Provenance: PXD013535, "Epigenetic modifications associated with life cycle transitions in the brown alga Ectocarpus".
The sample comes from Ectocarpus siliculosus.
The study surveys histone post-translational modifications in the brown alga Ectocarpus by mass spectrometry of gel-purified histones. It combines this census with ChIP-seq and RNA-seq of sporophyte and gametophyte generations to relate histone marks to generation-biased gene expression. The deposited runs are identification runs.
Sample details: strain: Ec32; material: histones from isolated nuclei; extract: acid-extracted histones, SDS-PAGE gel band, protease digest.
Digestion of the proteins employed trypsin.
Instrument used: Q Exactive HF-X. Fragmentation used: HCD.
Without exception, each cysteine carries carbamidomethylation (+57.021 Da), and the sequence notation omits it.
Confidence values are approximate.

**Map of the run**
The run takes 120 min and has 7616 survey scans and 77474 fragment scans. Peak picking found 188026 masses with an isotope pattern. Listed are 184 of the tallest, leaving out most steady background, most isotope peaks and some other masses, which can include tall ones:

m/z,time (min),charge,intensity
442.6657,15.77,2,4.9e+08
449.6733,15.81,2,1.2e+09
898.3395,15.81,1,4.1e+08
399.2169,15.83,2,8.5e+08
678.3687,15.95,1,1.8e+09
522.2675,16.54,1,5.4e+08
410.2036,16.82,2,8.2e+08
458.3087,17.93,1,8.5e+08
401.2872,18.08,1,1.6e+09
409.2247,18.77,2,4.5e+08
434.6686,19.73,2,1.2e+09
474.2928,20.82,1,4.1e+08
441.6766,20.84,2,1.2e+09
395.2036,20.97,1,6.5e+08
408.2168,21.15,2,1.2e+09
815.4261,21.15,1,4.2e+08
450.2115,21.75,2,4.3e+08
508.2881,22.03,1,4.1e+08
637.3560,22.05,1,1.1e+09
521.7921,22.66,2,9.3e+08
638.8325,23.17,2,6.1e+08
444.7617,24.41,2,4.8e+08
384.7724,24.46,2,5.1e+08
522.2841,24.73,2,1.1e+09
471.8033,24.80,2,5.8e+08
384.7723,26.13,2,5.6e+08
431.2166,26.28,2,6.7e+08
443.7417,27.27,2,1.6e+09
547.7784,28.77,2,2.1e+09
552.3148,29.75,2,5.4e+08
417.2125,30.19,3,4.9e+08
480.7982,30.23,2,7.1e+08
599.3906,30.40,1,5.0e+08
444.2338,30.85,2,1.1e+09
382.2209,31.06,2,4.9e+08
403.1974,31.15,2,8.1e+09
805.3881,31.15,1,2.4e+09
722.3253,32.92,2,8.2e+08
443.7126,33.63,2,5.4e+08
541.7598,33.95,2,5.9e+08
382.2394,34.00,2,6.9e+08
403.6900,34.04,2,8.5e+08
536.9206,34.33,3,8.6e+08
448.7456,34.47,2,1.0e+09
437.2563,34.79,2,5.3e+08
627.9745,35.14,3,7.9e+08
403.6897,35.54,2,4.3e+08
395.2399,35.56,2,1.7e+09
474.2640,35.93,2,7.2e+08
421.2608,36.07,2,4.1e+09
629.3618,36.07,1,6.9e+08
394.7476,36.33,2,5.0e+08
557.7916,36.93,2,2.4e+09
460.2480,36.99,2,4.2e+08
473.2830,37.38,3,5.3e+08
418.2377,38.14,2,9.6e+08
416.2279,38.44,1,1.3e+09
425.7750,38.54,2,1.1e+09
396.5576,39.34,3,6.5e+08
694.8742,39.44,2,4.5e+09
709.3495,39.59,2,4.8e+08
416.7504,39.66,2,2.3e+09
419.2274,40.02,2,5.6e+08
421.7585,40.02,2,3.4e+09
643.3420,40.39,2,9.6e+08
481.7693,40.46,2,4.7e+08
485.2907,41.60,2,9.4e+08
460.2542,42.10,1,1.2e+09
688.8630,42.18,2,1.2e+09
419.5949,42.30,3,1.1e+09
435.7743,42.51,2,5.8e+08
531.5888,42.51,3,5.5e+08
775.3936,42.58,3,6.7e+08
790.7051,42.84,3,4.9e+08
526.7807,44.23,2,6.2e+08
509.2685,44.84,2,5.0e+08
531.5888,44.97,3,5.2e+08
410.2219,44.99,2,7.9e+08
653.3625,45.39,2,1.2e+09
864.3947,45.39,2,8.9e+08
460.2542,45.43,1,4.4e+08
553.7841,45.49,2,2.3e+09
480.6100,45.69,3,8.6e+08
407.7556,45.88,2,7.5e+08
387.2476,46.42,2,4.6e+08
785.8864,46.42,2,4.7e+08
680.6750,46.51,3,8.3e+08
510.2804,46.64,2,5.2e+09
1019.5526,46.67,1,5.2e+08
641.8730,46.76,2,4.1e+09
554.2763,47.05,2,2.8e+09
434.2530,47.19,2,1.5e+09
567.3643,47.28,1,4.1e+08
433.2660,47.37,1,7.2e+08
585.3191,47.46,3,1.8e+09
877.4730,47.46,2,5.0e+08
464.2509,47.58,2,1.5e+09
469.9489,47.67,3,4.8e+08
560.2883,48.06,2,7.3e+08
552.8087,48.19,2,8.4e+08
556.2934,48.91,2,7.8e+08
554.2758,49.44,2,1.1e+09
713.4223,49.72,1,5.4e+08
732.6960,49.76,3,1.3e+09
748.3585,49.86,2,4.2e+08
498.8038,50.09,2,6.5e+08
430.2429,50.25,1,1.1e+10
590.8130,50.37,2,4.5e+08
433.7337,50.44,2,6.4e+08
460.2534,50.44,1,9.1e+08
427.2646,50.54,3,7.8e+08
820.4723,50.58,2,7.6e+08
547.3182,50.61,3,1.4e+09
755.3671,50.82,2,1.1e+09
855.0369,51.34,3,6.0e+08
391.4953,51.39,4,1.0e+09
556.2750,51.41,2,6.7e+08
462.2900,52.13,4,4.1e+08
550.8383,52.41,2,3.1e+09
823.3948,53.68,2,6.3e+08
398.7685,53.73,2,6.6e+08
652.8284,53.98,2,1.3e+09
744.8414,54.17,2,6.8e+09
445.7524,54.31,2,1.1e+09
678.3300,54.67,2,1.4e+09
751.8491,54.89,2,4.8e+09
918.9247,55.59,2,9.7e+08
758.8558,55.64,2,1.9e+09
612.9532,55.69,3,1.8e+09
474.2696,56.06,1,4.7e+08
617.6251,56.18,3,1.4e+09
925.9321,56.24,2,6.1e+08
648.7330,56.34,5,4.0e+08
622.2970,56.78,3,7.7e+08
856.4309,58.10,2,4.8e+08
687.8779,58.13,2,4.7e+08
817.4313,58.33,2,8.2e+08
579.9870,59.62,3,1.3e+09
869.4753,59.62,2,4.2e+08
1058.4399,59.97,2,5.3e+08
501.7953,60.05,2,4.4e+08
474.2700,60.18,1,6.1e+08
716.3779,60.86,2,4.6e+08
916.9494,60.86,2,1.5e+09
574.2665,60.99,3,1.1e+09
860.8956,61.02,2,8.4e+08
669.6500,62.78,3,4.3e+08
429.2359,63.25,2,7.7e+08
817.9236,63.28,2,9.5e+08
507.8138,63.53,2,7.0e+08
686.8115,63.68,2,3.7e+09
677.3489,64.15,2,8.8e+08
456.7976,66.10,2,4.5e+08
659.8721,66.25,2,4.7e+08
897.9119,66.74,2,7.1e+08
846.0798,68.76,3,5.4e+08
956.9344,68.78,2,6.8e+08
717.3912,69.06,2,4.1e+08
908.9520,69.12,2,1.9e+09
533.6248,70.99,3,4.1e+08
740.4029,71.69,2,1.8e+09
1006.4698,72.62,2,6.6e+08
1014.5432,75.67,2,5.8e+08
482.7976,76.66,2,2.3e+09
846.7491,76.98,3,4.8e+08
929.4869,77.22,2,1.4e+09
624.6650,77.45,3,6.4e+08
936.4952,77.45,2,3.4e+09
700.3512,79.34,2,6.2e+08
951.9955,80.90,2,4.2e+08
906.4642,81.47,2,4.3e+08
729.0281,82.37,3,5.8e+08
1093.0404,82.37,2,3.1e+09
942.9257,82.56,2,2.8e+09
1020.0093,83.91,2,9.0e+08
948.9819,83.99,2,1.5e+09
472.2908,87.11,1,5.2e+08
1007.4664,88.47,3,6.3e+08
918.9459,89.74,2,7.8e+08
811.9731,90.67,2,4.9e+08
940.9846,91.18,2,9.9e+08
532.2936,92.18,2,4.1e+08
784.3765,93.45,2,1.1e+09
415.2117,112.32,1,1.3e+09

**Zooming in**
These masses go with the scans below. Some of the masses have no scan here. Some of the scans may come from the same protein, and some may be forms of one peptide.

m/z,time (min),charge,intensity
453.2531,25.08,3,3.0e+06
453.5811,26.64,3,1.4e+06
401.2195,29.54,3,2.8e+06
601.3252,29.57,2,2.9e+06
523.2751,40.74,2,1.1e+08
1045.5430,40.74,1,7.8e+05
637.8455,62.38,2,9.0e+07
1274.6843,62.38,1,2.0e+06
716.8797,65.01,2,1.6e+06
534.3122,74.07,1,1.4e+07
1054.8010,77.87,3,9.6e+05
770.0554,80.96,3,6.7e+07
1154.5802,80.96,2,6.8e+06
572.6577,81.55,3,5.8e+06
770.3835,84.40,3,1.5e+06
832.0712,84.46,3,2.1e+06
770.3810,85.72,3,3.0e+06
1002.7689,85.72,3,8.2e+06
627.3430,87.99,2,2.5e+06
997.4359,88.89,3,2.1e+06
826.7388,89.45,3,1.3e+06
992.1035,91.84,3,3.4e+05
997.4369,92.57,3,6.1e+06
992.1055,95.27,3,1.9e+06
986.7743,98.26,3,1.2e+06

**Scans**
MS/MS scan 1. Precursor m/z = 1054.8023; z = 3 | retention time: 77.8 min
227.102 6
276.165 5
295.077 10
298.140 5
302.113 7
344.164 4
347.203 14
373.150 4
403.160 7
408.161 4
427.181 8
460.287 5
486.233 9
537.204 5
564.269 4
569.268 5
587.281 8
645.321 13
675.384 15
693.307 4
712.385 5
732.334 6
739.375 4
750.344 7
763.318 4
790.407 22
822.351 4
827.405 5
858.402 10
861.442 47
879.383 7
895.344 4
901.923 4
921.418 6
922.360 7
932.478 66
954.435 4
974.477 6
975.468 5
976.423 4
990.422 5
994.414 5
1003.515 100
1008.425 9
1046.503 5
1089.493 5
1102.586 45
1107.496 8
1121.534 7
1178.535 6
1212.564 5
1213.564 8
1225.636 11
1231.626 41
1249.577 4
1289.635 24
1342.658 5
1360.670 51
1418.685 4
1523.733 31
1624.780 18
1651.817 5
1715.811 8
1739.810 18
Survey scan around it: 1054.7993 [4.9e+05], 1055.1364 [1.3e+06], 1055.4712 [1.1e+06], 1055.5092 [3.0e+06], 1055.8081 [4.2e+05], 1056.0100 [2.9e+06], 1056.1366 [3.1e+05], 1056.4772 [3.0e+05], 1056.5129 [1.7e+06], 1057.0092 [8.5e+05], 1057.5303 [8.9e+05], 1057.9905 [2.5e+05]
Annotated peaks:
712.385	y5
827.405	y6 +D
974.477	y7 +F
1121.534	y8 +F
1289.635	y10 +PA
645.321	y10 2+
1418.685	y11 +E
1715.811	y14 +PEA
858.402	y14 2+
901.923	y15 2+ +S
975.468	y16 2+ +F
295.077	b2 +M[+31.9898]M
408.161	b3 +L
537.204	b4 +E
922.360	b7 +EQQ
1225.636	y10-CH4SO
1651.817	y14-CH4SO
Proposed sequence: M[+31.9898]MLEEQQYQFSPEAEPAFFDYVM[+15.9949]KR
Assignment confidence: long shot, 20%
Other candidates: MM[+31.9898]LEEQQYQFSPEAEPAFFDYVM[+15.9949]KR (long shot, 20%)
Positional isomers that this scan does not fully resolve.
From: CbbX (cbbX, D1J7C8), if the peptide is right

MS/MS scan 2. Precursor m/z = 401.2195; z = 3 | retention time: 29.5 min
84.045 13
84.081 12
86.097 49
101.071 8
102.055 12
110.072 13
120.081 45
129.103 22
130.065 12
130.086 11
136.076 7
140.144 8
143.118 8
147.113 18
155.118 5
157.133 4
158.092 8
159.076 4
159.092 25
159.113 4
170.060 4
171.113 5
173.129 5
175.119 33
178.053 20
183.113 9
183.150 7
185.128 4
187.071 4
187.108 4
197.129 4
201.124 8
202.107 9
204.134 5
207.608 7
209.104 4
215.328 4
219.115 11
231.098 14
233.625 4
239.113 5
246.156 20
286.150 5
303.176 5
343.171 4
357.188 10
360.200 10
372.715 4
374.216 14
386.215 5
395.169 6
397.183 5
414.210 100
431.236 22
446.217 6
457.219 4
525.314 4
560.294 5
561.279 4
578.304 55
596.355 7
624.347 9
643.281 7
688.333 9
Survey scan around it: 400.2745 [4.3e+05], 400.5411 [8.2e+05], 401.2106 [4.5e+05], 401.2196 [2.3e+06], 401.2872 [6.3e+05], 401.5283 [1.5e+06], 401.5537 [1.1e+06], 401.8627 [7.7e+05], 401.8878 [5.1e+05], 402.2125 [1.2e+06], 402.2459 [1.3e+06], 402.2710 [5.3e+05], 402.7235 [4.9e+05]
Annotated peaks:
175.119	y1 +R
246.156	y2 +A
360.200	y3 +N
431.236	y4 +A
578.304	y5 +F
286.150	b2 +RE
414.210	b3 +Q
207.608	b3 2+
624.347	b5 +PL
386.215	b6 2+ +F
158.092	y1-NH3
343.171	y3-NH3
561.279	y5-NH3
397.183	b3-NH3
596.355	a5
84.045	imm. E-H2O
86.097	imm. L/I
101.071	imm. Q
102.055	imm. E
120.081	imm. F
Proposed sequence: REQPLFANAR
Assignment confidence: near certain, 99%
From: CbbX (cbbX, D1J7C8)
Apparently also in the isolation window: FTHAADWQAR (3+), giving y3 374.216, b4 457.219, y4 560.294, b6 643.281

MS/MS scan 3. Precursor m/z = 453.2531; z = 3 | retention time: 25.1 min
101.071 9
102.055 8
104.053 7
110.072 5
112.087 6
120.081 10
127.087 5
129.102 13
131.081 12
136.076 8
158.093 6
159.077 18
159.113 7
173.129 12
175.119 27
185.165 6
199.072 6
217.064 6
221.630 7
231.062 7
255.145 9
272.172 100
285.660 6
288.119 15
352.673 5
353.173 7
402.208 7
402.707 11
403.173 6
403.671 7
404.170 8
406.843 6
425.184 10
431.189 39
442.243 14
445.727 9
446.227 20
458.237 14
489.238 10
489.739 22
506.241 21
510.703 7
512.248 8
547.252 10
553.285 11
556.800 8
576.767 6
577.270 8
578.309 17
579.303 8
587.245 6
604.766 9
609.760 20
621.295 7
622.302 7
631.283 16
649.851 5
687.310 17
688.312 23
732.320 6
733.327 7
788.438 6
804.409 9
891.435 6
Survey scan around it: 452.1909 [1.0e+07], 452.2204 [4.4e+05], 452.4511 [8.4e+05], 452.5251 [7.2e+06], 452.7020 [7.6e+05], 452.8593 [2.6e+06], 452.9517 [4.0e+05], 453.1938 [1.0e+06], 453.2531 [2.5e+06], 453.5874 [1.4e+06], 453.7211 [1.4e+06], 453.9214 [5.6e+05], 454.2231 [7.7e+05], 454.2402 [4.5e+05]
Against scan 2, this peptide measures about 156.10 Da heavier. Recurring here: scan 2's y1 and y5. Moved by the same mass, divided by the ion's charge: that scan's b3 2+ to 285.660 (b4 2+ here).
Annotated peaks:
175.119	y1 +R
578.309	y5
788.438	y7 +PL
221.630	b3 2+ +RRE
285.660	b4 2+ +Q
556.800	b9 2+
158.093	y1-NH3
553.285	b4-NH3
101.071	imm. Q
102.055	imm. E
112.087	imm. R-NH3
120.081	imm. F
Proposed sequence: RREQPLFANAR
Assignment confidence: very likely, 90%
From: CbbX (cbbX, D1J7C8)

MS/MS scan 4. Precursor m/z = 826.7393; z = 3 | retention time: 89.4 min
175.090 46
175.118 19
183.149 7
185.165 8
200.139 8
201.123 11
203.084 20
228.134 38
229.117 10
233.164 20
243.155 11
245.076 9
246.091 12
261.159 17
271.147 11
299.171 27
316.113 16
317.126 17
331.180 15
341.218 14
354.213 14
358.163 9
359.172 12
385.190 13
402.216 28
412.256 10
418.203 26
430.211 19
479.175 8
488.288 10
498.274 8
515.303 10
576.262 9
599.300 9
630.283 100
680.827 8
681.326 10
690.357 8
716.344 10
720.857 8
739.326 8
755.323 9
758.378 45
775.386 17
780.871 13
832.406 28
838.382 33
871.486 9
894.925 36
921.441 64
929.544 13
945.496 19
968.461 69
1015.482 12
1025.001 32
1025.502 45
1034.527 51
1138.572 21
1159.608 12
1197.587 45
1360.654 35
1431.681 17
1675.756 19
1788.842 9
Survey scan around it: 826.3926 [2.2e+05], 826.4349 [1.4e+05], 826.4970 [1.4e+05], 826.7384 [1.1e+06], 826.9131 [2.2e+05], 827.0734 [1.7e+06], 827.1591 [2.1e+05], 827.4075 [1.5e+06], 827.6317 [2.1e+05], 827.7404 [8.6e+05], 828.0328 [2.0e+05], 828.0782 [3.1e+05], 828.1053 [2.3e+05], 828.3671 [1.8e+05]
Annotated peaks:
175.118	y1 +R
418.203	y3 +NE
630.283	y5 +PD
758.378	y6 +K
921.441	y7 +Y
1034.527	y8 +L
1197.587	y9 +Y
599.300	y9 2+
1360.654	y10 +Y
680.827	y10 2+
1431.681	y11 +A
716.344	y11 2+
780.871	y12 2+ +E
1675.756	y13 +D
838.382	y13 2+
1788.842	y14 +I
894.925	y14 2+
968.461	y15 2+ +F
1025.001	y16 2+ +L
1138.572	y19 2+ +GGL
203.084	b2 +AM
317.126	b4 +GG
430.211	b5 +L
690.357	b7 +LF
175.090	a2
402.216	a5
201.123	int. ID-CO
228.134	int. GGL
229.117	int. ID
233.164	int. LF-CO
245.076	int. DE
246.091	int. MGG
261.159	int. LF
316.113	int. DEA
341.218	int. GGLL
358.163	int. IDE
359.172	int. MGGL
479.175	int. DEAY
681.326	y10 2+ M+1
1025.502	y16 2+ M+1
Proposed sequence: AMGGLLFIDEAYYLYKPDNER
Assignment confidence: near certain, 99%
From: CbbX (cbbX, D1J7C8)

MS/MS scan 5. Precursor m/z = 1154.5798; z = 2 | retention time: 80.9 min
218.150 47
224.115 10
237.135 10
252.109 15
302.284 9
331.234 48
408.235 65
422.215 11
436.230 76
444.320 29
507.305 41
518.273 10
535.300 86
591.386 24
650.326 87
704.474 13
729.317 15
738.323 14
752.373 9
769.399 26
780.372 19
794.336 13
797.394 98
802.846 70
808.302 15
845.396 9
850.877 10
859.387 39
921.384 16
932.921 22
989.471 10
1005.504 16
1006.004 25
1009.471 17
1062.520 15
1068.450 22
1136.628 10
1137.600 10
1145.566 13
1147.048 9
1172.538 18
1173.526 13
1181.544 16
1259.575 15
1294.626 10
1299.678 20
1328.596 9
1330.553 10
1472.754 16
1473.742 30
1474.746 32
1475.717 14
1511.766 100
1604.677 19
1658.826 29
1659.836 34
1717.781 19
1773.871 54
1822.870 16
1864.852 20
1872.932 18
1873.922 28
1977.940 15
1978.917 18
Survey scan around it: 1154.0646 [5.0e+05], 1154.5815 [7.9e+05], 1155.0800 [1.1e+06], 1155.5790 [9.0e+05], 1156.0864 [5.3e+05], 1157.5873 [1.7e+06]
Annotated peaks:
218.150	y2 +AK
331.234	y3 +I
444.320	y4 +I
591.386	y5 +F
704.474	y6 +L
1136.628	y10
1299.678	y11 +Y
1511.766	y13 +PD
1658.826	y14 +F
1773.871	y15 +D
1872.932	y16 +V
1005.504	y17 2+ +H
1062.520	y18 2+ +N
436.230	b4
535.300	b5 +V
650.326	b6 +D
797.394	b7 +F
1009.471	b9 +PD
1172.538	b10 +Y
1259.575	b11 +S
738.323	b13 2+ +SE
1604.677	b14 +E
802.846	b14 2+
1717.781	b15 +L
859.387	b15 2+
1864.852	b16 +F
932.921	b16 2+
1977.940	b17 +I
989.471	b17 2+
518.273	b5-NH3
780.372	b7-NH3
1328.596	b12-H2O
729.317	b13-H2O 2+
794.336	b14-NH3 2+
850.877	b15-NH3 2+
408.235	a4
507.305	a5
769.399	a7
1145.566	p-H2O 2+
224.115	int. NH-CO
237.135	int. HV
252.109	int. NH
422.215	int. ANHV
1006.004	y17 2+ M+1
1659.836	y14 M+1
1873.922	y16 M+1
Proposed sequence: IANHVDFPDYSSEELFIIAK
Assignment confidence: near certain, 99%
From: CbbX (cbbX, D1J7C8)

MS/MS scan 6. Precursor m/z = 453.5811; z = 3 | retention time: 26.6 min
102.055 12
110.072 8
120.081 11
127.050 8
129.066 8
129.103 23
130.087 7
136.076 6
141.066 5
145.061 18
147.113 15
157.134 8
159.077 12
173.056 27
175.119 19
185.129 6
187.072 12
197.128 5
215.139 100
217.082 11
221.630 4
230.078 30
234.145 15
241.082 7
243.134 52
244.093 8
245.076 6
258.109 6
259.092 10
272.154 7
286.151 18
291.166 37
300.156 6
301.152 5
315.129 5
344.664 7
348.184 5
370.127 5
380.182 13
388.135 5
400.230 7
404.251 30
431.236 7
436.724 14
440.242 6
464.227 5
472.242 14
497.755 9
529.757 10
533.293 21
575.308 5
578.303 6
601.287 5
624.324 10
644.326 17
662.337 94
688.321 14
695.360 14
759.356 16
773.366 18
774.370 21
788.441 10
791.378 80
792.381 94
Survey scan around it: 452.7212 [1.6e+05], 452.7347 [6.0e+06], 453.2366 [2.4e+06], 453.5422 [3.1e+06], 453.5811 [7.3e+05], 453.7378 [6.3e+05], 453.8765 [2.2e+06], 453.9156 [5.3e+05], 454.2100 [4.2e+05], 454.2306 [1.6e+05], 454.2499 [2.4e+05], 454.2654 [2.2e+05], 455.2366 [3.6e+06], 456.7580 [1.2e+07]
Relative to scan 3, this peptide measures about 0.98 Da heavier. Shared peaks include that scan's b3 2+, y1, y5 and y7. Shifted by that mass, divided by the ion's charge: that scan's b4 2+ to 286.151.
Annotated peaks:
175.119	y1 +R
431.236	y4 +ANA
578.303	y5 +F
788.441	y7 +PL
221.630	b3 2+ +RRE
286.151	b4 2+ +Q[+0.9840]
102.055	imm. E
120.081	imm. F
Proposed sequence: RREQ[+0.9840]PLFANAR
Assignment confidence: toss-up, 60%
From: CbbX (cbbX, D1J7C8), if the peptide is right

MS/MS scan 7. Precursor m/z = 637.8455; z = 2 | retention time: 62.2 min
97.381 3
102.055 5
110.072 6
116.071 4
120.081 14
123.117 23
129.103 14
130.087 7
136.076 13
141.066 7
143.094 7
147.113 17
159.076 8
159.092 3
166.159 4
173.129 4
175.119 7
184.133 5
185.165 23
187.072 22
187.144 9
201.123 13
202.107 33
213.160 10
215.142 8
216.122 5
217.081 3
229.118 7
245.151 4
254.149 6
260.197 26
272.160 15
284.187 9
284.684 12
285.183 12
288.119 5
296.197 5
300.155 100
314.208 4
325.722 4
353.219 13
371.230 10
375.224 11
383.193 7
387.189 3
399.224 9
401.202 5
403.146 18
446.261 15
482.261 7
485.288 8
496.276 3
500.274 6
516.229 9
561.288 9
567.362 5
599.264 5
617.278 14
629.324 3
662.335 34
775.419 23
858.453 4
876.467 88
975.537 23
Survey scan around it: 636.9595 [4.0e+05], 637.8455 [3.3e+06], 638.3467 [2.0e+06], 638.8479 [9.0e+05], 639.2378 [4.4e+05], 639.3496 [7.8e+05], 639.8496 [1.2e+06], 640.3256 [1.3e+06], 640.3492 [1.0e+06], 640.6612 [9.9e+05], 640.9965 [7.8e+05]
Annotated peaks:
147.113	y1 +K
260.197	y2 +I
375.224	y3 +D
446.261	y4 +A
561.288	y5 +D
662.335	y6 +T
775.419	y7 +I
876.467	y8 +T
975.537	y9 +V
187.072	b2 +AD
300.155	b3 +L
399.224	b4 +V
500.274	b5 +T
129.103	y1-H2O
130.087	y1-NH3
858.453	y8-H2O
482.261	b5-H2O
159.076	a2
272.160	a3
371.230	a4
173.129	int. VT-CO
185.165	int. LV-CO
201.123	int. VT
213.160	int. LV
217.081	int. TD
229.118	int. DL
288.119	int. TDA
296.197	int. LVT-H2O
314.208	int. LVT
401.202	int. ITDA
403.146	int. TDAD
Proposed sequence: ADLVTITDADIK
Assignment confidence: near certain, 99%
From: CbbX (cbbX, D1J7C8)

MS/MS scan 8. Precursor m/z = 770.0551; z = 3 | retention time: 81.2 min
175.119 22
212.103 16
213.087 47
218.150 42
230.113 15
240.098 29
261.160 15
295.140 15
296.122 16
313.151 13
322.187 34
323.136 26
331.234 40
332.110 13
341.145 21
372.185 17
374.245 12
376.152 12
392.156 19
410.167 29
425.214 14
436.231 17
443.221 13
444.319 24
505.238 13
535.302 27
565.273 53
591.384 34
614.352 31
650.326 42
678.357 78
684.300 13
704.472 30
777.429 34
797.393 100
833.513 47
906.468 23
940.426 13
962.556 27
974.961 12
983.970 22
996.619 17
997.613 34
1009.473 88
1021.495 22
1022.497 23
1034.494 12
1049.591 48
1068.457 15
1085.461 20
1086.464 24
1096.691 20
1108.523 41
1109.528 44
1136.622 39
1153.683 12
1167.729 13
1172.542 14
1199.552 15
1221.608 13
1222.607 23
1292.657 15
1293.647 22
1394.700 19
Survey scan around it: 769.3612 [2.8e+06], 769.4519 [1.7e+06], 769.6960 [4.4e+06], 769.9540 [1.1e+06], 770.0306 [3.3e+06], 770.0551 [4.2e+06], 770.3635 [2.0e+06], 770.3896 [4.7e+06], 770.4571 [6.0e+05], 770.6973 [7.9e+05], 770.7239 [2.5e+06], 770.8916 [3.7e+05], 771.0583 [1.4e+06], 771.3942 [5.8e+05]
The same neutral mass as scan 5, at another charge and at about the same time. Recurring here: that scan's b9, b10, y2, y3, y4, y5, y6 and y10.
Annotated peaks:
218.150	y2 +AK
331.234	y3 +I
444.319	y4 +I
591.384	y5 +F
704.472	y6 +L
833.513	y7 +E
962.556	y8 +E
1049.591	y9 +S
1136.622	y10 +S
436.231	b4
535.302	b5 +V
650.326	b6 +D
797.393	b7 +F
1009.473	b9 +PD
505.238	b9 2+
1172.542	b10 +Y
374.245	int. LFI
376.152	int. PDY
Proposed sequence: IANHVDFPDYSSEELFIIAK
Assignment confidence: near certain, 99%
From: CbbX (cbbX, D1J7C8)

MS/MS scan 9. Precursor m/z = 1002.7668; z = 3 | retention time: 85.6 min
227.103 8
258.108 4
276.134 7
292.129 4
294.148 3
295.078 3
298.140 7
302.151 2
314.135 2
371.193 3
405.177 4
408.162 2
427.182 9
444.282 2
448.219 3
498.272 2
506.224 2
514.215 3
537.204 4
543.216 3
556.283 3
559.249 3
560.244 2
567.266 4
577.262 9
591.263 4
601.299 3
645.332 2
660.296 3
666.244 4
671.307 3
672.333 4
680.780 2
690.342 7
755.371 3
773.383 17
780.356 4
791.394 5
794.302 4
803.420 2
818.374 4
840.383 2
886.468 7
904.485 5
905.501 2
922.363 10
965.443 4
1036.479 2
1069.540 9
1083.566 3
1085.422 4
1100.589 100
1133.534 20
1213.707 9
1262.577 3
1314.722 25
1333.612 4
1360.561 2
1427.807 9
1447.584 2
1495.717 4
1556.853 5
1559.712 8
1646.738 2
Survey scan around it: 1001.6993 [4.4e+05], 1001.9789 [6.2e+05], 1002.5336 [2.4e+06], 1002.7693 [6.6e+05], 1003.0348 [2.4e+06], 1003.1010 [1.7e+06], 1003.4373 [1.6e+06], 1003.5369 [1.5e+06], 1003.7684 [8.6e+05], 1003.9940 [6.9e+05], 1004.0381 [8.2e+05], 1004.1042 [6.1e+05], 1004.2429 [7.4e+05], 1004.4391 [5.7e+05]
Annotated peaks:
294.148	y2 +M[+15.9949]K
556.283	y4 +YV
671.307	y5 +D
818.374	y6 +F
965.443	y7 +F
1036.479	y8 +A
1133.534	y9 +P
567.266	y9 2+
1262.577	y10 +E
1333.612	y11 +A
1559.712	y13 +PE
780.356	y13 2+
1646.738	y14 +S
295.078	b2 +M[+31.9898]M
408.162	b3 +L
537.204	b4 +E
666.244	b5 +E
794.302	b6 +Q
922.363	b7 +Q
1085.422	b8 +Y
1360.561	b10 +QF
1447.584	b11 +S
1069.540	y9-CH4SO
1495.717	y13-CH4SO
298.140	int. PEA
314.135	int. SPE
427.182	int. PEAE
Proposed sequence: M[+31.9898]MLEEQQYQFSPEAEPAFFDYVM[+15.9949]K
Assignment confidence: likely, 65%
Other candidates: MM[+31.9898]LEEQQYQFSPEAEPAFFDYVM[+15.9949]K (long shot, 25%)
Positional isomers that this scan does not fully resolve.
From: CbbX (cbbX, D1J7C8)

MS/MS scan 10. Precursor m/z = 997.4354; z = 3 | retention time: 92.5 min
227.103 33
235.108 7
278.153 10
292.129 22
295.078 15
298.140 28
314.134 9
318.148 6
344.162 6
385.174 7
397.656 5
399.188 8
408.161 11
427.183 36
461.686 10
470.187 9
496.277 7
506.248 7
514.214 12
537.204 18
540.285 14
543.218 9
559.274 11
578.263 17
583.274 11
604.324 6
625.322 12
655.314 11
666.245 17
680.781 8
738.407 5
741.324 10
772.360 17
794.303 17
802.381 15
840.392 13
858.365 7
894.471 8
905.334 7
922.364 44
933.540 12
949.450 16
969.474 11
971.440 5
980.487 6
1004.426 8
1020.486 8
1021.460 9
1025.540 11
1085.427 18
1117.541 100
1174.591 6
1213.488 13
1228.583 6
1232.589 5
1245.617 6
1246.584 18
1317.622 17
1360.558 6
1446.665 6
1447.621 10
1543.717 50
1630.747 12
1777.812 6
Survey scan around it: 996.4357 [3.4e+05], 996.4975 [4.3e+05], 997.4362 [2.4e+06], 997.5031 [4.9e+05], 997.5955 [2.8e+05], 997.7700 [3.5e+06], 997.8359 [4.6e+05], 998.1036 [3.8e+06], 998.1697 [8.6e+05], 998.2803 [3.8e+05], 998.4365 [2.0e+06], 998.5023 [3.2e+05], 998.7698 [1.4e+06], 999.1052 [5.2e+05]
Annotated peaks:
278.153	y2 +MK
540.285	y4 +YV
655.314	y5 +D
802.381	y6 +F
949.450	y7 +F
1020.486	y8 +A
1117.541	y9 +P
559.274	y9 2+
1246.584	y10 +E
1317.622	y11 +A
1446.665	y12 +E
1543.717	y13 +P
772.360	y13 2+
1630.747	y14 +S
1777.812	y15 +F
295.078	b2 +M[+15.9949]M[+15.9949]
408.161	b3 +L
537.204	b4 +E
666.245	b5 +E
794.303	b6 +Q
922.364	b7 +Q
1085.427	b8 +Y
1213.488	b9 +Q
1360.558	b10 +F
1228.583	y10-H2O
344.162	b3-CH4SO
858.365	b7-CH4SO
905.334	b7-NH3
227.103	int. PE
235.108	int. FS
292.129	int. QY
298.140	int. PEA
314.134	int. SPE
385.174	int. SPEA
427.183	int. PEAE
578.263	int. PAFFD
741.324	int. PAFFDY
Proposed sequence: M[+15.9949]M[+15.9949]LEEQQYQFSPEAEPAFFDYVMK
Assignment confidence: near certain, 99%
From: CbbX (cbbX, D1J7C8)

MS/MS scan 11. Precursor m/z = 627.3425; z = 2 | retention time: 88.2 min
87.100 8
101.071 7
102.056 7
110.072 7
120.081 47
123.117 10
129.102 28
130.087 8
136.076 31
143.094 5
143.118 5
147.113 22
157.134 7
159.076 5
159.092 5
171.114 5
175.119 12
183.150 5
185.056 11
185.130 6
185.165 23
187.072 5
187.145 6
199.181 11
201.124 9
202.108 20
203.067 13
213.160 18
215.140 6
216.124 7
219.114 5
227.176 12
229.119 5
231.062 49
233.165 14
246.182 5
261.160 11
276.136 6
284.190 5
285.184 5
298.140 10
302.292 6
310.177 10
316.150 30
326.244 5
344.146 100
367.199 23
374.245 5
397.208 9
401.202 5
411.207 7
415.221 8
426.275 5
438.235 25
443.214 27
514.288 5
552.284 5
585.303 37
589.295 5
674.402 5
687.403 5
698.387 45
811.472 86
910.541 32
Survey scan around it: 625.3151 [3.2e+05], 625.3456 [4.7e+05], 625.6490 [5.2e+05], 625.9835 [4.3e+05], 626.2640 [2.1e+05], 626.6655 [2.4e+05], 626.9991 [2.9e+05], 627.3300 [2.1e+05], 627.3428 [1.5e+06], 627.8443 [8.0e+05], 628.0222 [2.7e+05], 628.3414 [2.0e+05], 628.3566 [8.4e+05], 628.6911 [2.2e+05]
Annotated peaks:
147.113	y1 +K
310.177	y2 +Y
367.199	y3 +G
438.235	y4 +A
585.303	y5 +F
698.387	y6 +I
811.472	y7 +I
910.541	y8 +V
231.062	b2 +DD
344.146	b3 +L
443.214	b4 +V
129.102	y1-H2O
130.087	y1-NH3
203.067	a2
316.150	a3
415.221	a4
185.165	int. LV-CO
199.181	int. II-CO
201.124	int. DL-CO
213.160	int. LV
219.114	int. FA
227.176	int. II
229.119	int. DL
233.165	int. IF-CO
261.160	int. IF
276.136	int. FAG
326.244	int. LVI
374.245	int. IIF
120.081	imm. F
136.076	imm. Y
Proposed sequence: DDLVIIFAGYK
Assignment confidence: near certain, 99%
From: CbbX (cbbX, D1J7C8)

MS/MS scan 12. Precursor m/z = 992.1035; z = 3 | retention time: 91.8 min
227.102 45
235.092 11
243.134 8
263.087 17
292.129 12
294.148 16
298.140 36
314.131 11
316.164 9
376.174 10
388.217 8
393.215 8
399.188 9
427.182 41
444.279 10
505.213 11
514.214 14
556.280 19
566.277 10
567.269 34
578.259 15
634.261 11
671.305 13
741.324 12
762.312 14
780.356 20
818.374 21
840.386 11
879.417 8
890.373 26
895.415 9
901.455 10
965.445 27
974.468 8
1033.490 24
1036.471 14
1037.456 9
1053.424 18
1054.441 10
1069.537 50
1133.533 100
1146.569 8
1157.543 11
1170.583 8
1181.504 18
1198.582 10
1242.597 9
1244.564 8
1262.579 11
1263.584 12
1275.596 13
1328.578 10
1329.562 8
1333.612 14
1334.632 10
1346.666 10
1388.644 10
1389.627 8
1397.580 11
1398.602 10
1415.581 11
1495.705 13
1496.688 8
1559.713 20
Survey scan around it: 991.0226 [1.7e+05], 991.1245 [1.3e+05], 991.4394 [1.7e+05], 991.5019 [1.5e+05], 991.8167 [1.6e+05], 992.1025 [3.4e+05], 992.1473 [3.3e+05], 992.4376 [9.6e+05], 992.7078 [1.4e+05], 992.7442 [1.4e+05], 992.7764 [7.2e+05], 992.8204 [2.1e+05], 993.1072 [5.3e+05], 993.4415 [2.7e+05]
Annotated peaks:
294.148	y2 +M[+15.9949]K
393.215	y3 +V
556.280	y4 +Y
671.305	y5 +D
818.374	y6 +F
965.445	y7 +F
1036.471	y8 +A
1133.533	y9 +P
567.269	y9 2+
1262.579	y10 +E
1333.612	y11 +A
1559.713	y13 +PE
780.356	y13 2+
263.087	b2 +MM
376.174	b3 +L
505.213	b4 +E
634.261	b5 +E
762.312	b6 +Q
890.373	b7 +Q
1053.424	b8 +Y
1181.504	b9 +Q
1328.578	b10 +F
1415.581	b11 +S
1069.537	y9-CH4SO
1198.582	y10-CH4SO
1244.564	y10-H2O
1495.705	y13-CH4SO
1397.580	b11-H2O
235.092	a2
227.102	int. PE
243.134	int. LE
292.129	int. QY
298.140	int. PEA
316.164	int. PAF
427.182	int. PEAE
578.259	int. PAFFD
741.324	int. PAFFDY
1263.584	y10 M+1
Proposed sequence: MMLEEQQYQFSPEAEPAFFDYVM[+15.9949]K
Assignment confidence: near certain, 99%
From: CbbX (cbbX, D1J7C8)

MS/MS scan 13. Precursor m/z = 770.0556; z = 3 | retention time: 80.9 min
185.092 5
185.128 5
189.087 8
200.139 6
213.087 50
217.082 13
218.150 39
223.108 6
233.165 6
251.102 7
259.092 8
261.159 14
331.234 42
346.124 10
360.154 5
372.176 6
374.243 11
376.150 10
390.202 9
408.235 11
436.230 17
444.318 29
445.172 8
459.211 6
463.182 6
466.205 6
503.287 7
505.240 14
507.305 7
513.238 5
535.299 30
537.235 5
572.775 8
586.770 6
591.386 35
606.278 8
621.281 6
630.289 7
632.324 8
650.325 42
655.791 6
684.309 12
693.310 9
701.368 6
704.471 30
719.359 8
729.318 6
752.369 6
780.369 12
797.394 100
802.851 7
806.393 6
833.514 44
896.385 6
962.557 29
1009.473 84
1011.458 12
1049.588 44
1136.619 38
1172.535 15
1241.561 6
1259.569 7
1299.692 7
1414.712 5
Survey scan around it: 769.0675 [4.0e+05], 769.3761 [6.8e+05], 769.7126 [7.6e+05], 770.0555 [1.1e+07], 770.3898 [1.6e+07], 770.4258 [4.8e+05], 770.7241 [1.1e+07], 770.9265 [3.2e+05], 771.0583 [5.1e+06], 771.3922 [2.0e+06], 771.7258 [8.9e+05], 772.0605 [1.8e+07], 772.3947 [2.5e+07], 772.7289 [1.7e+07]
The same neutral mass as scan 5, in a different charge state and at about the same time. Shared peaks include scan 5's b14 2+, y2, y3, y4, y5, y6, y10 and y11.
Annotated peaks:
218.150	y2 +AK
331.234	y3 +I
444.318	y4 +I
591.386	y5 +F
704.471	y6 +L
833.514	y7 +E
962.557	y8 +E
1049.588	y9 +S
1136.619	y10 +S
1299.692	y11 +Y
1414.712	y12 +D
185.128	b2 +IA
436.230	b4 +NH
535.299	b5 +V
650.325	b6 +D
797.394	b7 +F
1009.473	b9 +PD
505.240	b9 2+
1172.535	b10 +Y
586.770	b10 2+
1259.569	b11 +S
630.289	b11 2+
802.851	b14 2+ +SEE
200.139	y2-H2O
780.369	b7-NH3
1241.561	b11-H2O
621.281	b11-H2O 2+
729.318	b13-H2O 2+
408.235	a4
507.305	a5
185.092	int. PD-CO
189.087	int. SE-CO
213.087	int. PD
217.082	int. SE
223.108	int. YS-CO
233.165	int. LF-CO
251.102	int. YS
259.092	int. EE
261.159	int. LF
346.124	int. SEE
360.154	int. DFP
372.176	int. EEL
374.243	int. LFI
376.150	int. PDY
390.202	int. ELF
459.211	int. SEEL
463.182	int. PDYS
466.205	int. NHVD
503.287	int. ELFI
Proposed sequence: IANHVDFPDYSSEELFIIAK
Assignment confidence: near certain, 99%
From: CbbX (cbbX, D1J7C8)

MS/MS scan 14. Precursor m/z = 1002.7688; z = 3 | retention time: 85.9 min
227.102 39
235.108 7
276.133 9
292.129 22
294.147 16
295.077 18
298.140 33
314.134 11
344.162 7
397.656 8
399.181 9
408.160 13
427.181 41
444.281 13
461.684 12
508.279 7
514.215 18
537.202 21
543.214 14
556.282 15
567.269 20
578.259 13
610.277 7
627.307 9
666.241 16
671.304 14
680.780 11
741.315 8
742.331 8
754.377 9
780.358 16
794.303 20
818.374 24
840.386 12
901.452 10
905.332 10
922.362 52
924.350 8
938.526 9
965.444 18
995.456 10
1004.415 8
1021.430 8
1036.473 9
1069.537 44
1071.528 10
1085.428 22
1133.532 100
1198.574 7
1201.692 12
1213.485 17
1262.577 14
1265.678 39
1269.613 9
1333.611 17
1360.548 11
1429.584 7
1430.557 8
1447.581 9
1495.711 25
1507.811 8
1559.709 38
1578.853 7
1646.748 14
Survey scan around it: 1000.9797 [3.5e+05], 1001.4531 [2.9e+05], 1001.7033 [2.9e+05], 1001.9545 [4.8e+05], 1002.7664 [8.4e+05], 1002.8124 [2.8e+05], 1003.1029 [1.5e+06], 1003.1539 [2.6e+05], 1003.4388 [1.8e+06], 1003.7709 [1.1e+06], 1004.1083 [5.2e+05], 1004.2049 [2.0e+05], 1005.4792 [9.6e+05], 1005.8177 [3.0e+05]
Relative to scan 10, this peptide measures about 16.00 Da heavier. Shared peaks include scan 10's b3, b4, b5, b6, b7, b8, b9 and b10. Moved by the same mass: that scan's y2 to 294.147, y4 to 556.282, y5 to 671.304, y6 to 818.374, y7 to 965.444.
Annotated peaks:
294.147	y2 +M[+15.9949]K
556.282	y4 +YV
671.304	y5 +D
818.374	y6 +F
965.444	y7 +F
1036.473	y8 +A
1133.532	y9 +P
567.269	y9 2+
1262.577	y10 +E
1333.611	y11 +A
1559.709	y13 +PE
780.358	y13 2+
1646.748	y14 +S
295.077	b2 +M[+31.9898]M
408.160	b3 +L
537.202	b4 +E
666.241	b5 +E
794.303	b6 +Q
922.362	b7 +Q
1085.428	b8 +Y
1213.485	b9 +Q
1360.548	b10 +F
1447.581	b11 +S
754.377	y6-CH4SO
1069.537	y9-CH4SO
1198.574	y10-CH4SO
1269.613	y11-CH4SO
1495.711	y13-CH4SO
905.332	b7-NH3
1429.584	b11-H2O
1430.557	b11-NH3
227.102	int. PE
235.108	int. FS
276.133	int. QF
292.129	int. QY
298.140	int. PEA
314.134	int. SPE
427.181	int. PEAE
578.259	int. PAFFD
Proposed sequence: M[+31.9898]MLEEQQYQFSPEAEPAFFDYVM[+15.9949]K
Assignment confidence: likely, 70%
Other candidates: MM[+31.9898]LEEQQYQFSPEAEPAFFDYVM[+15.9949]K (long shot, 20%)
Positional isomers that this scan does not fully resolve.
From: CbbX (cbbX, D1J7C8)

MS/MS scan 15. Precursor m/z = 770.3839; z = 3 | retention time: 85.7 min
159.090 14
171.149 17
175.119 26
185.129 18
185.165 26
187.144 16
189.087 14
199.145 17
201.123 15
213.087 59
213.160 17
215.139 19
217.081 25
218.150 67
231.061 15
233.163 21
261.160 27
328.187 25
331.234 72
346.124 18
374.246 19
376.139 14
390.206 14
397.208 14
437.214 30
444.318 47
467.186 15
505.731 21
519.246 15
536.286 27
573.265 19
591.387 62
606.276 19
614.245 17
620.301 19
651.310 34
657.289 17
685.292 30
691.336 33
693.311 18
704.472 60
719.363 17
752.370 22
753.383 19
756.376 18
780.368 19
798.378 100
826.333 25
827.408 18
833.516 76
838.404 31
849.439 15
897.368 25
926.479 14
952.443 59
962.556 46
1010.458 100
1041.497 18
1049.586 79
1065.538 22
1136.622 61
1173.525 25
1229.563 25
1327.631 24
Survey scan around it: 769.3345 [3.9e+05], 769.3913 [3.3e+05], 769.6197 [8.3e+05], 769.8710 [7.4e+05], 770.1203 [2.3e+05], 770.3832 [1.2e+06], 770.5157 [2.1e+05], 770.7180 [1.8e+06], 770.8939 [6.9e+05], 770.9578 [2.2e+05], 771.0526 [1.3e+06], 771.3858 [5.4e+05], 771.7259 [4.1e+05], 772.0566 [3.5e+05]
Relative to scan 5, the neutral mass is about 0.98 Da heavier. Recurring here: that scan's y2, y3, y4, y5, y6 and y10. Moved by the same mass: scan 5's b4 to 437.214, b5 to 536.286, b6 to 651.310, b7 to 798.378, b9 to 1010.458.
Annotated peaks:
218.150	y2 +AK
331.234	y3 +I
444.318	y4 +I
591.387	y5 +F
704.472	y6 +L
833.516	y7 +E
962.556	y8 +E
1049.586	y9 +S
1136.622	y10 +S
185.129	b2 +IA
437.214	b4 +N[+0.9840]H
536.286	b5 +V
651.310	b6 +D
798.378	b7 +F
1010.458	b9 +PD
505.731	b9 2+
1173.525	b10 +Y
201.123	y2-NH3
780.368	b7-H2O
189.087	int. SE-CO
213.087	int. PD
217.081	int. SE
233.163	int. LF-CO
261.160	int. LF
346.124	int. SEE
374.246	int. LFI
390.206	int. ELF
467.186	int. N[+0.9840]HVD
519.246	int. EELF
Proposed sequence: IAN[+0.9840]HVDFPDYSSEELFIIAK
Assignment confidence: very likely, 95%
From: CbbX (cbbX, D1J7C8)

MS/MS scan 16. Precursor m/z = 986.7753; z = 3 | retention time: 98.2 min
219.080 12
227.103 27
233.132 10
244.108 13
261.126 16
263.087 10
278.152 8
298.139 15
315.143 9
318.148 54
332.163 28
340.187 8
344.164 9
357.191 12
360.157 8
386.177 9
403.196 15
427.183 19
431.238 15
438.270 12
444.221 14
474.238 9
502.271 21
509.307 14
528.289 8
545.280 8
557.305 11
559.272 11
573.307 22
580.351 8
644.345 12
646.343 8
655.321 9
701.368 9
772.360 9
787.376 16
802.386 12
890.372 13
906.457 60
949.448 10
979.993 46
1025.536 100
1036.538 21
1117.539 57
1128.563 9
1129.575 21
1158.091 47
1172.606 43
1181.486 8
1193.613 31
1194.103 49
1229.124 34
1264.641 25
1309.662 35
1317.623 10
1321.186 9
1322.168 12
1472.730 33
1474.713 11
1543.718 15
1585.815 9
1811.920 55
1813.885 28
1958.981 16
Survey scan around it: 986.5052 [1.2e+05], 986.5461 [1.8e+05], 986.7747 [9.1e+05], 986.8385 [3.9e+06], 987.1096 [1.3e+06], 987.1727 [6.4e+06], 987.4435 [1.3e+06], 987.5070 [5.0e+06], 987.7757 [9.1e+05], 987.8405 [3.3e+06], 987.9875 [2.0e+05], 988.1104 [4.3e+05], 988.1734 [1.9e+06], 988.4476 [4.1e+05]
Against scan 12, this peptide measures about 15.98 Da lighter. The peaks in common include scan 12's b2, b7 and b9. Shifted by that mass, divided by the ion's charge: scan 12's y5 to 655.321, y6 to 802.386, y7 to 949.448, y9 to 1117.539, y9 2+ to 559.272.
Annotated peaks:
278.152	y2 +MK
655.321	y5 +DYV
802.386	y6 +F
949.448	y7 +F
1117.539	y9 +PA
559.272	y9 2+
1317.623	y11 +AE
1543.718	y13 +PE
772.360	y13 2+
263.087	b2 +MM
890.372	b7
1181.486	b9 +YQ
261.126	y2-NH3
Proposed sequence: MMLEEQQYQFSPEAEPAFFDYVMK
Assignment confidence: very likely, 90%
From: CbbX (cbbX, D1J7C8)
Apparently also in the isolation window: VAM[+15.9949]LAAAGWIFPEIYHFPGNTVLGPDR (3+), giving b3 318.148, y4 444.221, b5 502.271, y5 557.305, b6 573.307, b7 644.345, b8 701.368, y10 1025.536, y11 1172.606, y12 1309.662, y13 1472.730, y14 1585.815, y17 1958.981

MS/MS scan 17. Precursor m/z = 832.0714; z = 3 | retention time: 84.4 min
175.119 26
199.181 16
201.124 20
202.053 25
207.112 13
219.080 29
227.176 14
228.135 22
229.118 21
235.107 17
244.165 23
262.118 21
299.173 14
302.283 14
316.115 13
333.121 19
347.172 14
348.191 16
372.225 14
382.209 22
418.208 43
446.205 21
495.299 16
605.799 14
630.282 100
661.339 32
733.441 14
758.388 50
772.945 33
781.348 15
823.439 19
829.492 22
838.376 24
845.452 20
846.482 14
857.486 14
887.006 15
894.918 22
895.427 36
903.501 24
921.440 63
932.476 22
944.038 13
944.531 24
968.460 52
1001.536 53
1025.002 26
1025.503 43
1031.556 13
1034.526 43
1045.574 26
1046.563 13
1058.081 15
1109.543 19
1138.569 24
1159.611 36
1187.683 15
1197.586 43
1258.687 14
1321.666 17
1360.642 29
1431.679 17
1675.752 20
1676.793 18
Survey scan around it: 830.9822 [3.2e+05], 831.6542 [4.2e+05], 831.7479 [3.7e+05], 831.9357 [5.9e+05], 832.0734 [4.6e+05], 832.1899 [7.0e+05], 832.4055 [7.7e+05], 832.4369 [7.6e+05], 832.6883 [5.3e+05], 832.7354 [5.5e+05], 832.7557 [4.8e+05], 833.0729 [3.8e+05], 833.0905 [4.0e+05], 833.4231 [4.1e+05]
Against scan 4, this peptide measures about 16.00 Da heavier. Recurring here: scan 4's y10, y11, y13, y13 2+, y14 2+, y15 2+, y16 2+ and y19 2+. Moved by the same mass: that scan's b2 to 219.080, b4 to 333.121, b5 to 446.205.
Annotated peaks:
175.119	y1 +R
418.208	y3 +NE
630.282	y5 +PD
758.388	y6 +K
921.440	y7 +Y
1034.526	y8 +L
1197.586	y9 +Y
1360.642	y10 +Y
1431.679	y11 +A
1675.752	y13 +DE
838.376	y13 2+
894.918	y14 2+ +I
968.460	y15 2+ +F
1025.002	y16 2+ +L
1138.569	y19 2+ +GGL
219.080	b2 +AM[+15.9949]
333.121	b4 +GG
446.205	b5 +L
382.209	b5-CH4SO
199.181	int. LL-CO
201.124	int. ID-CO
207.112	int. AY-CO
227.176	int. LL
228.135	int. GGL
229.118	int. ID
235.107	int. AY
316.115	int. DEA
895.427	y14 2+ M+1
1025.503	y16 2+ M+1
Proposed sequence: AM[+15.9949]GGLLFIDEAYYLYKPDNER
Assignment confidence: near certain, 99%
From: CbbX (cbbX, D1J7C8)

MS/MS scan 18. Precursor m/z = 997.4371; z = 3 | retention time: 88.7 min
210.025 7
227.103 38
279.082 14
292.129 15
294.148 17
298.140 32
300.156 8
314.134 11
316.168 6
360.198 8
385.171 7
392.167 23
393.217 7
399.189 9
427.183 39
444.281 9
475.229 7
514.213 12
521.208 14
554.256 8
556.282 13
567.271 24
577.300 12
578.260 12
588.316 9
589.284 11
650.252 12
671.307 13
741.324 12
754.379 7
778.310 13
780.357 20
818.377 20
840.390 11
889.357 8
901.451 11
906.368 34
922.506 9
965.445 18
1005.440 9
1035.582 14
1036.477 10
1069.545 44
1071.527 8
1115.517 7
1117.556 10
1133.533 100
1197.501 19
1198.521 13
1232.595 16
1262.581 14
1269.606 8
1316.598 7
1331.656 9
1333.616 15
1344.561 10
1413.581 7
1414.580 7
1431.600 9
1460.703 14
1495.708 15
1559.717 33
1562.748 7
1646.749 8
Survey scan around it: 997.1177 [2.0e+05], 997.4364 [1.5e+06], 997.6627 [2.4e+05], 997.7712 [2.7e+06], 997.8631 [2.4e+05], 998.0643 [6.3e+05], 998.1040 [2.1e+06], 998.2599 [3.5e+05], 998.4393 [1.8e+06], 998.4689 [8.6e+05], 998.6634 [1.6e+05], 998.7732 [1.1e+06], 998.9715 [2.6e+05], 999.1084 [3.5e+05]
Against scan 12, the neutral mass is about 16.00 Da heavier. Recurring here: scan 12's y7, y8, y9, y9 2+, y10, y11, y13 and y13 2+. Shifted by that mass: that scan's b2 to 279.082, b3 to 392.167, b4 to 521.208, b5 to 650.252, b6 to 778.310.
Annotated peaks:
294.148	y2 +M[+15.9949]K
393.217	y3 +V
556.282	y4 +Y
671.307	y5 +D
818.377	y6 +F
965.445	y7 +F
1036.477	y8 +A
1133.533	y9 +P
567.271	y9 2+
1262.581	y10 +E
1333.616	y11 +A
1559.717	y13 +PE
780.357	y13 2+
1646.749	y14 +S
279.082	b2 +M[+15.9949]M
392.167	b3 +L
521.208	b4 +E
650.252	b5 +E
778.310	b6 +Q
906.368	b7 +Q
1197.501	b9 +YQ
1344.561	b10 +F
1431.600	b11 +S
754.379	y6-CH4SO
901.451	y7-CH4SO
1115.517	y9-H2O
1316.598	y11-NH3
1495.708	y13-CH4SO
1005.440	b8-CH4SO
1413.581	b11-H2O
1414.580	b11-NH3
227.103	int. PE
292.129	int. QY
298.140	int. PEA
314.134	int. SPE
316.168	int. PAF
385.171	int. SPEA
427.183	int. PEAE
578.260	int. PAFFD
741.324	int. PAFFDY
Proposed sequence: M[+15.9949]MLEEQQYQFSPEAEPAFFDYVM[+15.9949]K
Assignment confidence: toss-up, 60%
Other candidates: MM[+15.9949]LEEQQYQFSPEAEPAFFDYVM[+15.9949]K (toss-up, 40%)
Positional isomers that this scan does not fully resolve.
From: CbbX (cbbX, D1J7C8)

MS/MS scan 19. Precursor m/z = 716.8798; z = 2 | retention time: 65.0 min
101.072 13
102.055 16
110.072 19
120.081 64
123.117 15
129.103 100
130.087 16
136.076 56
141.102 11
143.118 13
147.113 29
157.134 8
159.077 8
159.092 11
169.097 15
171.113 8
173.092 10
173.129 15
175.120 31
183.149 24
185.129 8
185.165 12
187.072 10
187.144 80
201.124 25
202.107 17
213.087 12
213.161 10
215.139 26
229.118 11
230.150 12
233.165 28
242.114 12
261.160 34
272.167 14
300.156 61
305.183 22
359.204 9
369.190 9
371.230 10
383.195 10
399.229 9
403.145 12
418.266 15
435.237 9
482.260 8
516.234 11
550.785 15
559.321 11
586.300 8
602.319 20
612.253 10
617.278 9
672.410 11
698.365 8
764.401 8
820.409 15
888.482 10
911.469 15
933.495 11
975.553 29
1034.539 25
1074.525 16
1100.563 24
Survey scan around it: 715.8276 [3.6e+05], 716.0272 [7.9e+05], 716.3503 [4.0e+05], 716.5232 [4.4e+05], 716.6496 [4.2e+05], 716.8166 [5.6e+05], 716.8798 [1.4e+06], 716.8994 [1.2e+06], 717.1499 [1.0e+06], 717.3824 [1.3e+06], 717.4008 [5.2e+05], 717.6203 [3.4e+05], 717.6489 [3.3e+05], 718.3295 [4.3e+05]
Against scan 7, the neutral mass is about 158.07 Da heavier. Shared peaks include scan 7's b2, b3 and b4. Shifted by that mass: scan 7's y1 to 305.183 (y3 here), y2 to 418.266 (y4 here), y6 to 820.409 (y8 here), y7 to 933.495 (y9 here), y8 to 1034.539 (y10 here).
Annotated peaks:
305.183	y3 +KAS
418.266	y4 +I
820.409	y8
933.495	y9 +I
1034.539	y10 +T
187.072	b2 +AD
300.156	b3 +L
399.229	b4 +V
482.260	b5-H2O
159.077	a2
371.230	a4
Proposed sequence: ADLVTITDADIKAS
Assignment confidence: near certain, 99%
From: CbbX (cbbX, D1J7C8)

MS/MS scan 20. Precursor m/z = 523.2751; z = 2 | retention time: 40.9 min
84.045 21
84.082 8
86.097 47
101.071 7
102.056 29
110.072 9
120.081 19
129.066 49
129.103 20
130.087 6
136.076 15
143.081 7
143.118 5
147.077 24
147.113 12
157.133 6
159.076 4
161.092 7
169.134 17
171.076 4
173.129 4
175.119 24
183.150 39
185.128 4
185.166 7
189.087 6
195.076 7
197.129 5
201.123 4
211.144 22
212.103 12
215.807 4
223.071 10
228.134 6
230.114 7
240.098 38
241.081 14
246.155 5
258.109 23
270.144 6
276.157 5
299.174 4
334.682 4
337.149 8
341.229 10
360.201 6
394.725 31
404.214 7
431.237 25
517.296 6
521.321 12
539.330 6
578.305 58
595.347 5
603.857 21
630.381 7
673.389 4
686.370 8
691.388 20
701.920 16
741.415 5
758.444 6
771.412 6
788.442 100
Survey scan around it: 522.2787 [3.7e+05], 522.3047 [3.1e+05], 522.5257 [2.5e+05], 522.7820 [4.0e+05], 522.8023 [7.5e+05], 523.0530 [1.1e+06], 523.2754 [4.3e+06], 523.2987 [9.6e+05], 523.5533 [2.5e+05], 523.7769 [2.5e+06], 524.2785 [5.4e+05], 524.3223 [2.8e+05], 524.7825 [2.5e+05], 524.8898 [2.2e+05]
Against scan 2, the neutral mass is about 156.10 Da lighter. Recurring here: that scan's y1, y2, y3, y4 and y5. Shifted by that mass: scan 2's b3 to 258.109 (b2 here).
Annotated peaks:
175.119	y1 +R
246.155	y2 +A
360.201	y3 +N
431.237	y4 +A
578.305	y5 +F
691.388	y6 +L
788.442	y7 +P
394.725	y7 2+
258.109	b2 +EQ
771.412	y7-NH3
240.098	b2-H2O
241.081	b2-NH3
337.149	b3-H2O
102.056	a1
230.114	a2
183.150	int. PL-CO
211.144	int. PL
84.045	imm. E-H2O
86.097	imm. L/I
101.071	imm. Q
120.081	imm. F
Proposed sequence: EQPLFANAR
Assignment confidence: near certain, 99%
From: CbbX (cbbX, D1J7C8)

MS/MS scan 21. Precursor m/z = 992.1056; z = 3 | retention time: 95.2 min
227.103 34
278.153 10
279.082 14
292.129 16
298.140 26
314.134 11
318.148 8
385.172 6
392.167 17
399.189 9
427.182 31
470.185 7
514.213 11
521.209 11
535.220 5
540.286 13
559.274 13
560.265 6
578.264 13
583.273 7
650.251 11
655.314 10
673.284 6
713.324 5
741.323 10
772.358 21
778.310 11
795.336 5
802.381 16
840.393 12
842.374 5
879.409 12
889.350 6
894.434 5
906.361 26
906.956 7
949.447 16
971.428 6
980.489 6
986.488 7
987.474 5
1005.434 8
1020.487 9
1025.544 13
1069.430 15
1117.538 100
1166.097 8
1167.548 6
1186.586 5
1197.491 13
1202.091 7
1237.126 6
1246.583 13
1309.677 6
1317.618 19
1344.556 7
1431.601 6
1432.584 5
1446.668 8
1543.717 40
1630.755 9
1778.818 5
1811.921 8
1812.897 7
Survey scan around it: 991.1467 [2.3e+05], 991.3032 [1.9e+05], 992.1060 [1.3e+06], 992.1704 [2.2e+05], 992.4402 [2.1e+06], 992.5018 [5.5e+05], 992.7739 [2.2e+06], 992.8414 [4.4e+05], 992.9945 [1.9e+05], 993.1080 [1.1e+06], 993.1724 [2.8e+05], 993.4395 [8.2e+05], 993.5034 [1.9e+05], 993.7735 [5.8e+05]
Compared with scan 10, the neutral mass is about 15.99 Da lighter. Shared peaks include that scan's y9, y9 2+, y10, y11, y12, y13, y13 2+ and y14. Shifted by that mass: that scan's b2 to 279.082, b3 to 392.167, b4 to 521.209, b5 to 650.251, b6 to 778.310.
Annotated peaks:
278.153	y2 +MK
540.286	y4 +YV
655.314	y5 +D
802.381	y6 +F
949.447	y7 +F
1020.487	y8 +A
1117.538	y9 +P
559.274	y9 2+
1246.583	y10 +E
1317.618	y11 +A
1446.668	y12 +E
1543.717	y13 +P
772.358	y13 2+
1630.755	y14 +S
279.082	b2 +M[+15.9949]M
392.167	b3 +L
521.209	b4 +E
650.251	b5 +E
778.310	b6 +Q
906.361	b7 +Q
1069.430	b8 +Y
1197.491	b9 +Q
1344.556	b10 +F
1431.601	b11 +S
842.374	b7-CH4SO
889.350	b7-NH3
1005.434	b8-CH4SO
227.103	int. PE
292.129	int. QY
298.140	int. PEA
314.134	int. SPE
385.172	int. SPEA
427.182	int. PEAE
578.264	int. PAFFD
741.323	int. PAFFDY
Proposed sequence: M[+15.9949]MLEEQQYQFSPEAEPAFFDYVMK
Assignment confidence: likely, 80%
Other candidates: MM[+15.9949]LEEQQYQFSPEAEPAFFDYVMK (long shot, 20%)
Positional isomers that this scan does not fully resolve.
From: CbbX (cbbX, D1J7C8)

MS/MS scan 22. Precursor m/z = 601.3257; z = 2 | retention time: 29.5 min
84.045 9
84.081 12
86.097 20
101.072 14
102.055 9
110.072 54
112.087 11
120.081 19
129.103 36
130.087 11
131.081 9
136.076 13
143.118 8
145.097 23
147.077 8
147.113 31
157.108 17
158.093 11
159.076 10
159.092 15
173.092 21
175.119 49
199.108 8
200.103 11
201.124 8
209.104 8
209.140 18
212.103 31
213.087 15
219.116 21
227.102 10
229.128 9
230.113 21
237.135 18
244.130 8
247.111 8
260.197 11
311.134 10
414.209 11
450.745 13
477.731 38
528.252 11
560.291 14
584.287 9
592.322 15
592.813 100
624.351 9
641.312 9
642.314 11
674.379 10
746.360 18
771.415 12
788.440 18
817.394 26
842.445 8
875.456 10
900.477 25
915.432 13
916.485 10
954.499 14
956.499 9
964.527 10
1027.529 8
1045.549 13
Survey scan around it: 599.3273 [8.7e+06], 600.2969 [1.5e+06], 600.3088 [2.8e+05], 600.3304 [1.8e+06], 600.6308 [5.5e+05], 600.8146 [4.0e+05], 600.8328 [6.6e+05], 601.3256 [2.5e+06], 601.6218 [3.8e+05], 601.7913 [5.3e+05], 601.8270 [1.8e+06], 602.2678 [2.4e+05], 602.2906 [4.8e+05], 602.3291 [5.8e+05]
Same neutral mass as scan 2, at another charge and at about the same time. Shared peaks include that scan's b3, b5 and y1.
Annotated peaks:
175.119	y1 +R
788.440	y7
916.485	y8 +Q
1045.549	y9 +E
414.209	b3 +REQ
624.351	b5 +PL
771.415	b6 +F
842.445	b7 +A
956.499	b8 +N
1027.529	b9 +A
157.108	y1-H2O
158.093	y1-NH3
229.128	y2-NH3
592.322	p-H2O 2+
592.813	p-NH3 2+
84.045	imm. E-H2O
86.097	imm. L/I
101.072	imm. Q
102.055	imm. E
112.087	imm. R-NH3
120.081	imm. F
Proposed sequence: REQPLFANAR
Assignment confidence: near certain, 99%
From: CbbX (cbbX, D1J7C8)

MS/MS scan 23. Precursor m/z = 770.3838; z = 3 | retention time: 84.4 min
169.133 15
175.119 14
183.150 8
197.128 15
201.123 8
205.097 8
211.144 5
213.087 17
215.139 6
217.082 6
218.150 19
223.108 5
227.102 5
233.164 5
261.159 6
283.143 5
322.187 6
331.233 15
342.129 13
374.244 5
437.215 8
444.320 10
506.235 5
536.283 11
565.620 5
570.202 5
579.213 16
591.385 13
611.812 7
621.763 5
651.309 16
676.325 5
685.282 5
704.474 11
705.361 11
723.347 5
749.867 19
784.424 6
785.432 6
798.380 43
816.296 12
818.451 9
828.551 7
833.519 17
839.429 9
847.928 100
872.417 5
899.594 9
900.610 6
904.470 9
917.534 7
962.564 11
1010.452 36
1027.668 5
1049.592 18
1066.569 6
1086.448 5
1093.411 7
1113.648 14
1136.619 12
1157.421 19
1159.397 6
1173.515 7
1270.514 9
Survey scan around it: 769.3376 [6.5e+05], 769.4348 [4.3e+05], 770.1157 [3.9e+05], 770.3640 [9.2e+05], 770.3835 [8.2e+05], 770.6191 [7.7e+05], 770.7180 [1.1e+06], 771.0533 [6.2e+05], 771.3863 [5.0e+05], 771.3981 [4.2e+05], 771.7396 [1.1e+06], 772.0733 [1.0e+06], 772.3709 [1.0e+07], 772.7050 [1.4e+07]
The same precursor as scan 15. Recurring here: that scan's y3, y4, y5, y6, y7, y8, y9 and y10.
Annotated peaks:
218.150	y2 +AK
331.233	y3 +I
444.320	y4 +I
591.385	y5 +F
704.474	y6 +L
833.519	y7 +E
962.564	y8 +E
1049.592	y9 +S
1136.619	y10 +S
437.215	b4
536.283	b5 +V
651.309	b6 +D
798.380	b7 +F
1010.452	b9 +PD
1173.515	b10 +Y
201.123	y2-NH3
374.244	int. LFI
Proposed sequence: IAN[+0.9840]HVDFPDYSSEELFIIAK
Assignment confidence: very likely, 95%
From: CbbX (cbbX, D1J7C8)

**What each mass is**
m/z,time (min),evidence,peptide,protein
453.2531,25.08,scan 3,RREQPLFANAR,cbbX
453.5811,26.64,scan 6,RREQ[+0.9840]PLFANAR (uncertain),"cbbX, if the peptide is right"
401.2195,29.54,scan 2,REQPLFANAR,cbbX
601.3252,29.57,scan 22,REQPLFANAR,cbbX
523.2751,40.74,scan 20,EQPLFANAR,cbbX
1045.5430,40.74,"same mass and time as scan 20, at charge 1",EQPLFANAR,cbbX
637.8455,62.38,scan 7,ADLVTITDADIK,cbbX
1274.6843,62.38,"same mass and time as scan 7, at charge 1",ADLVTITDADIK,cbbX
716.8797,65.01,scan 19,ADLVTITDADIKAS,cbbX
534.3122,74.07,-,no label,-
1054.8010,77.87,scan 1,M[+31.9898]MLEEQQYQFSPEAEPAFFDYVM[+15.9949]KR (only a guess),"cbbX, if the peptide is right"
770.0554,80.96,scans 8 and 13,IANHVDFPDYSSEELFIIAK,cbbX
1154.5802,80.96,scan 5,IANHVDFPDYSSEELFIIAK,cbbX
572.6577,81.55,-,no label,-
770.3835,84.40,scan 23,IAN[+0.9840]HVDFPDYSSEELFIIAK,cbbX
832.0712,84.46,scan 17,AM[+15.9949]GGLLFIDEAYYLYKPDNER,cbbX
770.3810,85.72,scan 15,IAN[+0.9840]HVDFPDYSSEELFIIAK,cbbX
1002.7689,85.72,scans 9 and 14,M[+31.9898]MLEEQQYQFSPEAEPAFFDYVM[+15.9949]K (site uncertain),cbbX
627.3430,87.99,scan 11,DDLVIIFAGYK,cbbX
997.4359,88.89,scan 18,M[+15.9949]MLEEQQYQFSPEAEPAFFDYVM[+15.9949]K (site uncertain),cbbX
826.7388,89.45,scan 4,AMGGLLFIDEAYYLYKPDNER,cbbX
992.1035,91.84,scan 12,MMLEEQQYQFSPEAEPAFFDYVM[+15.9949]K,cbbX
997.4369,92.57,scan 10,M[+15.9949]M[+15.9949]LEEQQYQFSPEAEPAFFDYVMK,cbbX
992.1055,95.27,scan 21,M[+15.9949]MLEEQQYQFSPEAEPAFFDYVMK (site uncertain),cbbX
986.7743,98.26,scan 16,MMLEEQQYQFSPEAEPAFFDYVMK,cbbX

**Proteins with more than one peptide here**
- Scans 2, 3, 4, 5, 7, 8, 9, 10, 11, 12, 13, 14, 15, 16, 17, 18, 19, 20, 21, 22 and 23: 9 peptides of CbbX (cbbX, D1J7C8). These scans cover residues 136-156, 175-185, 202-256 and 284-297 of its 303 residues. Scans 1 and 6 may belong here too.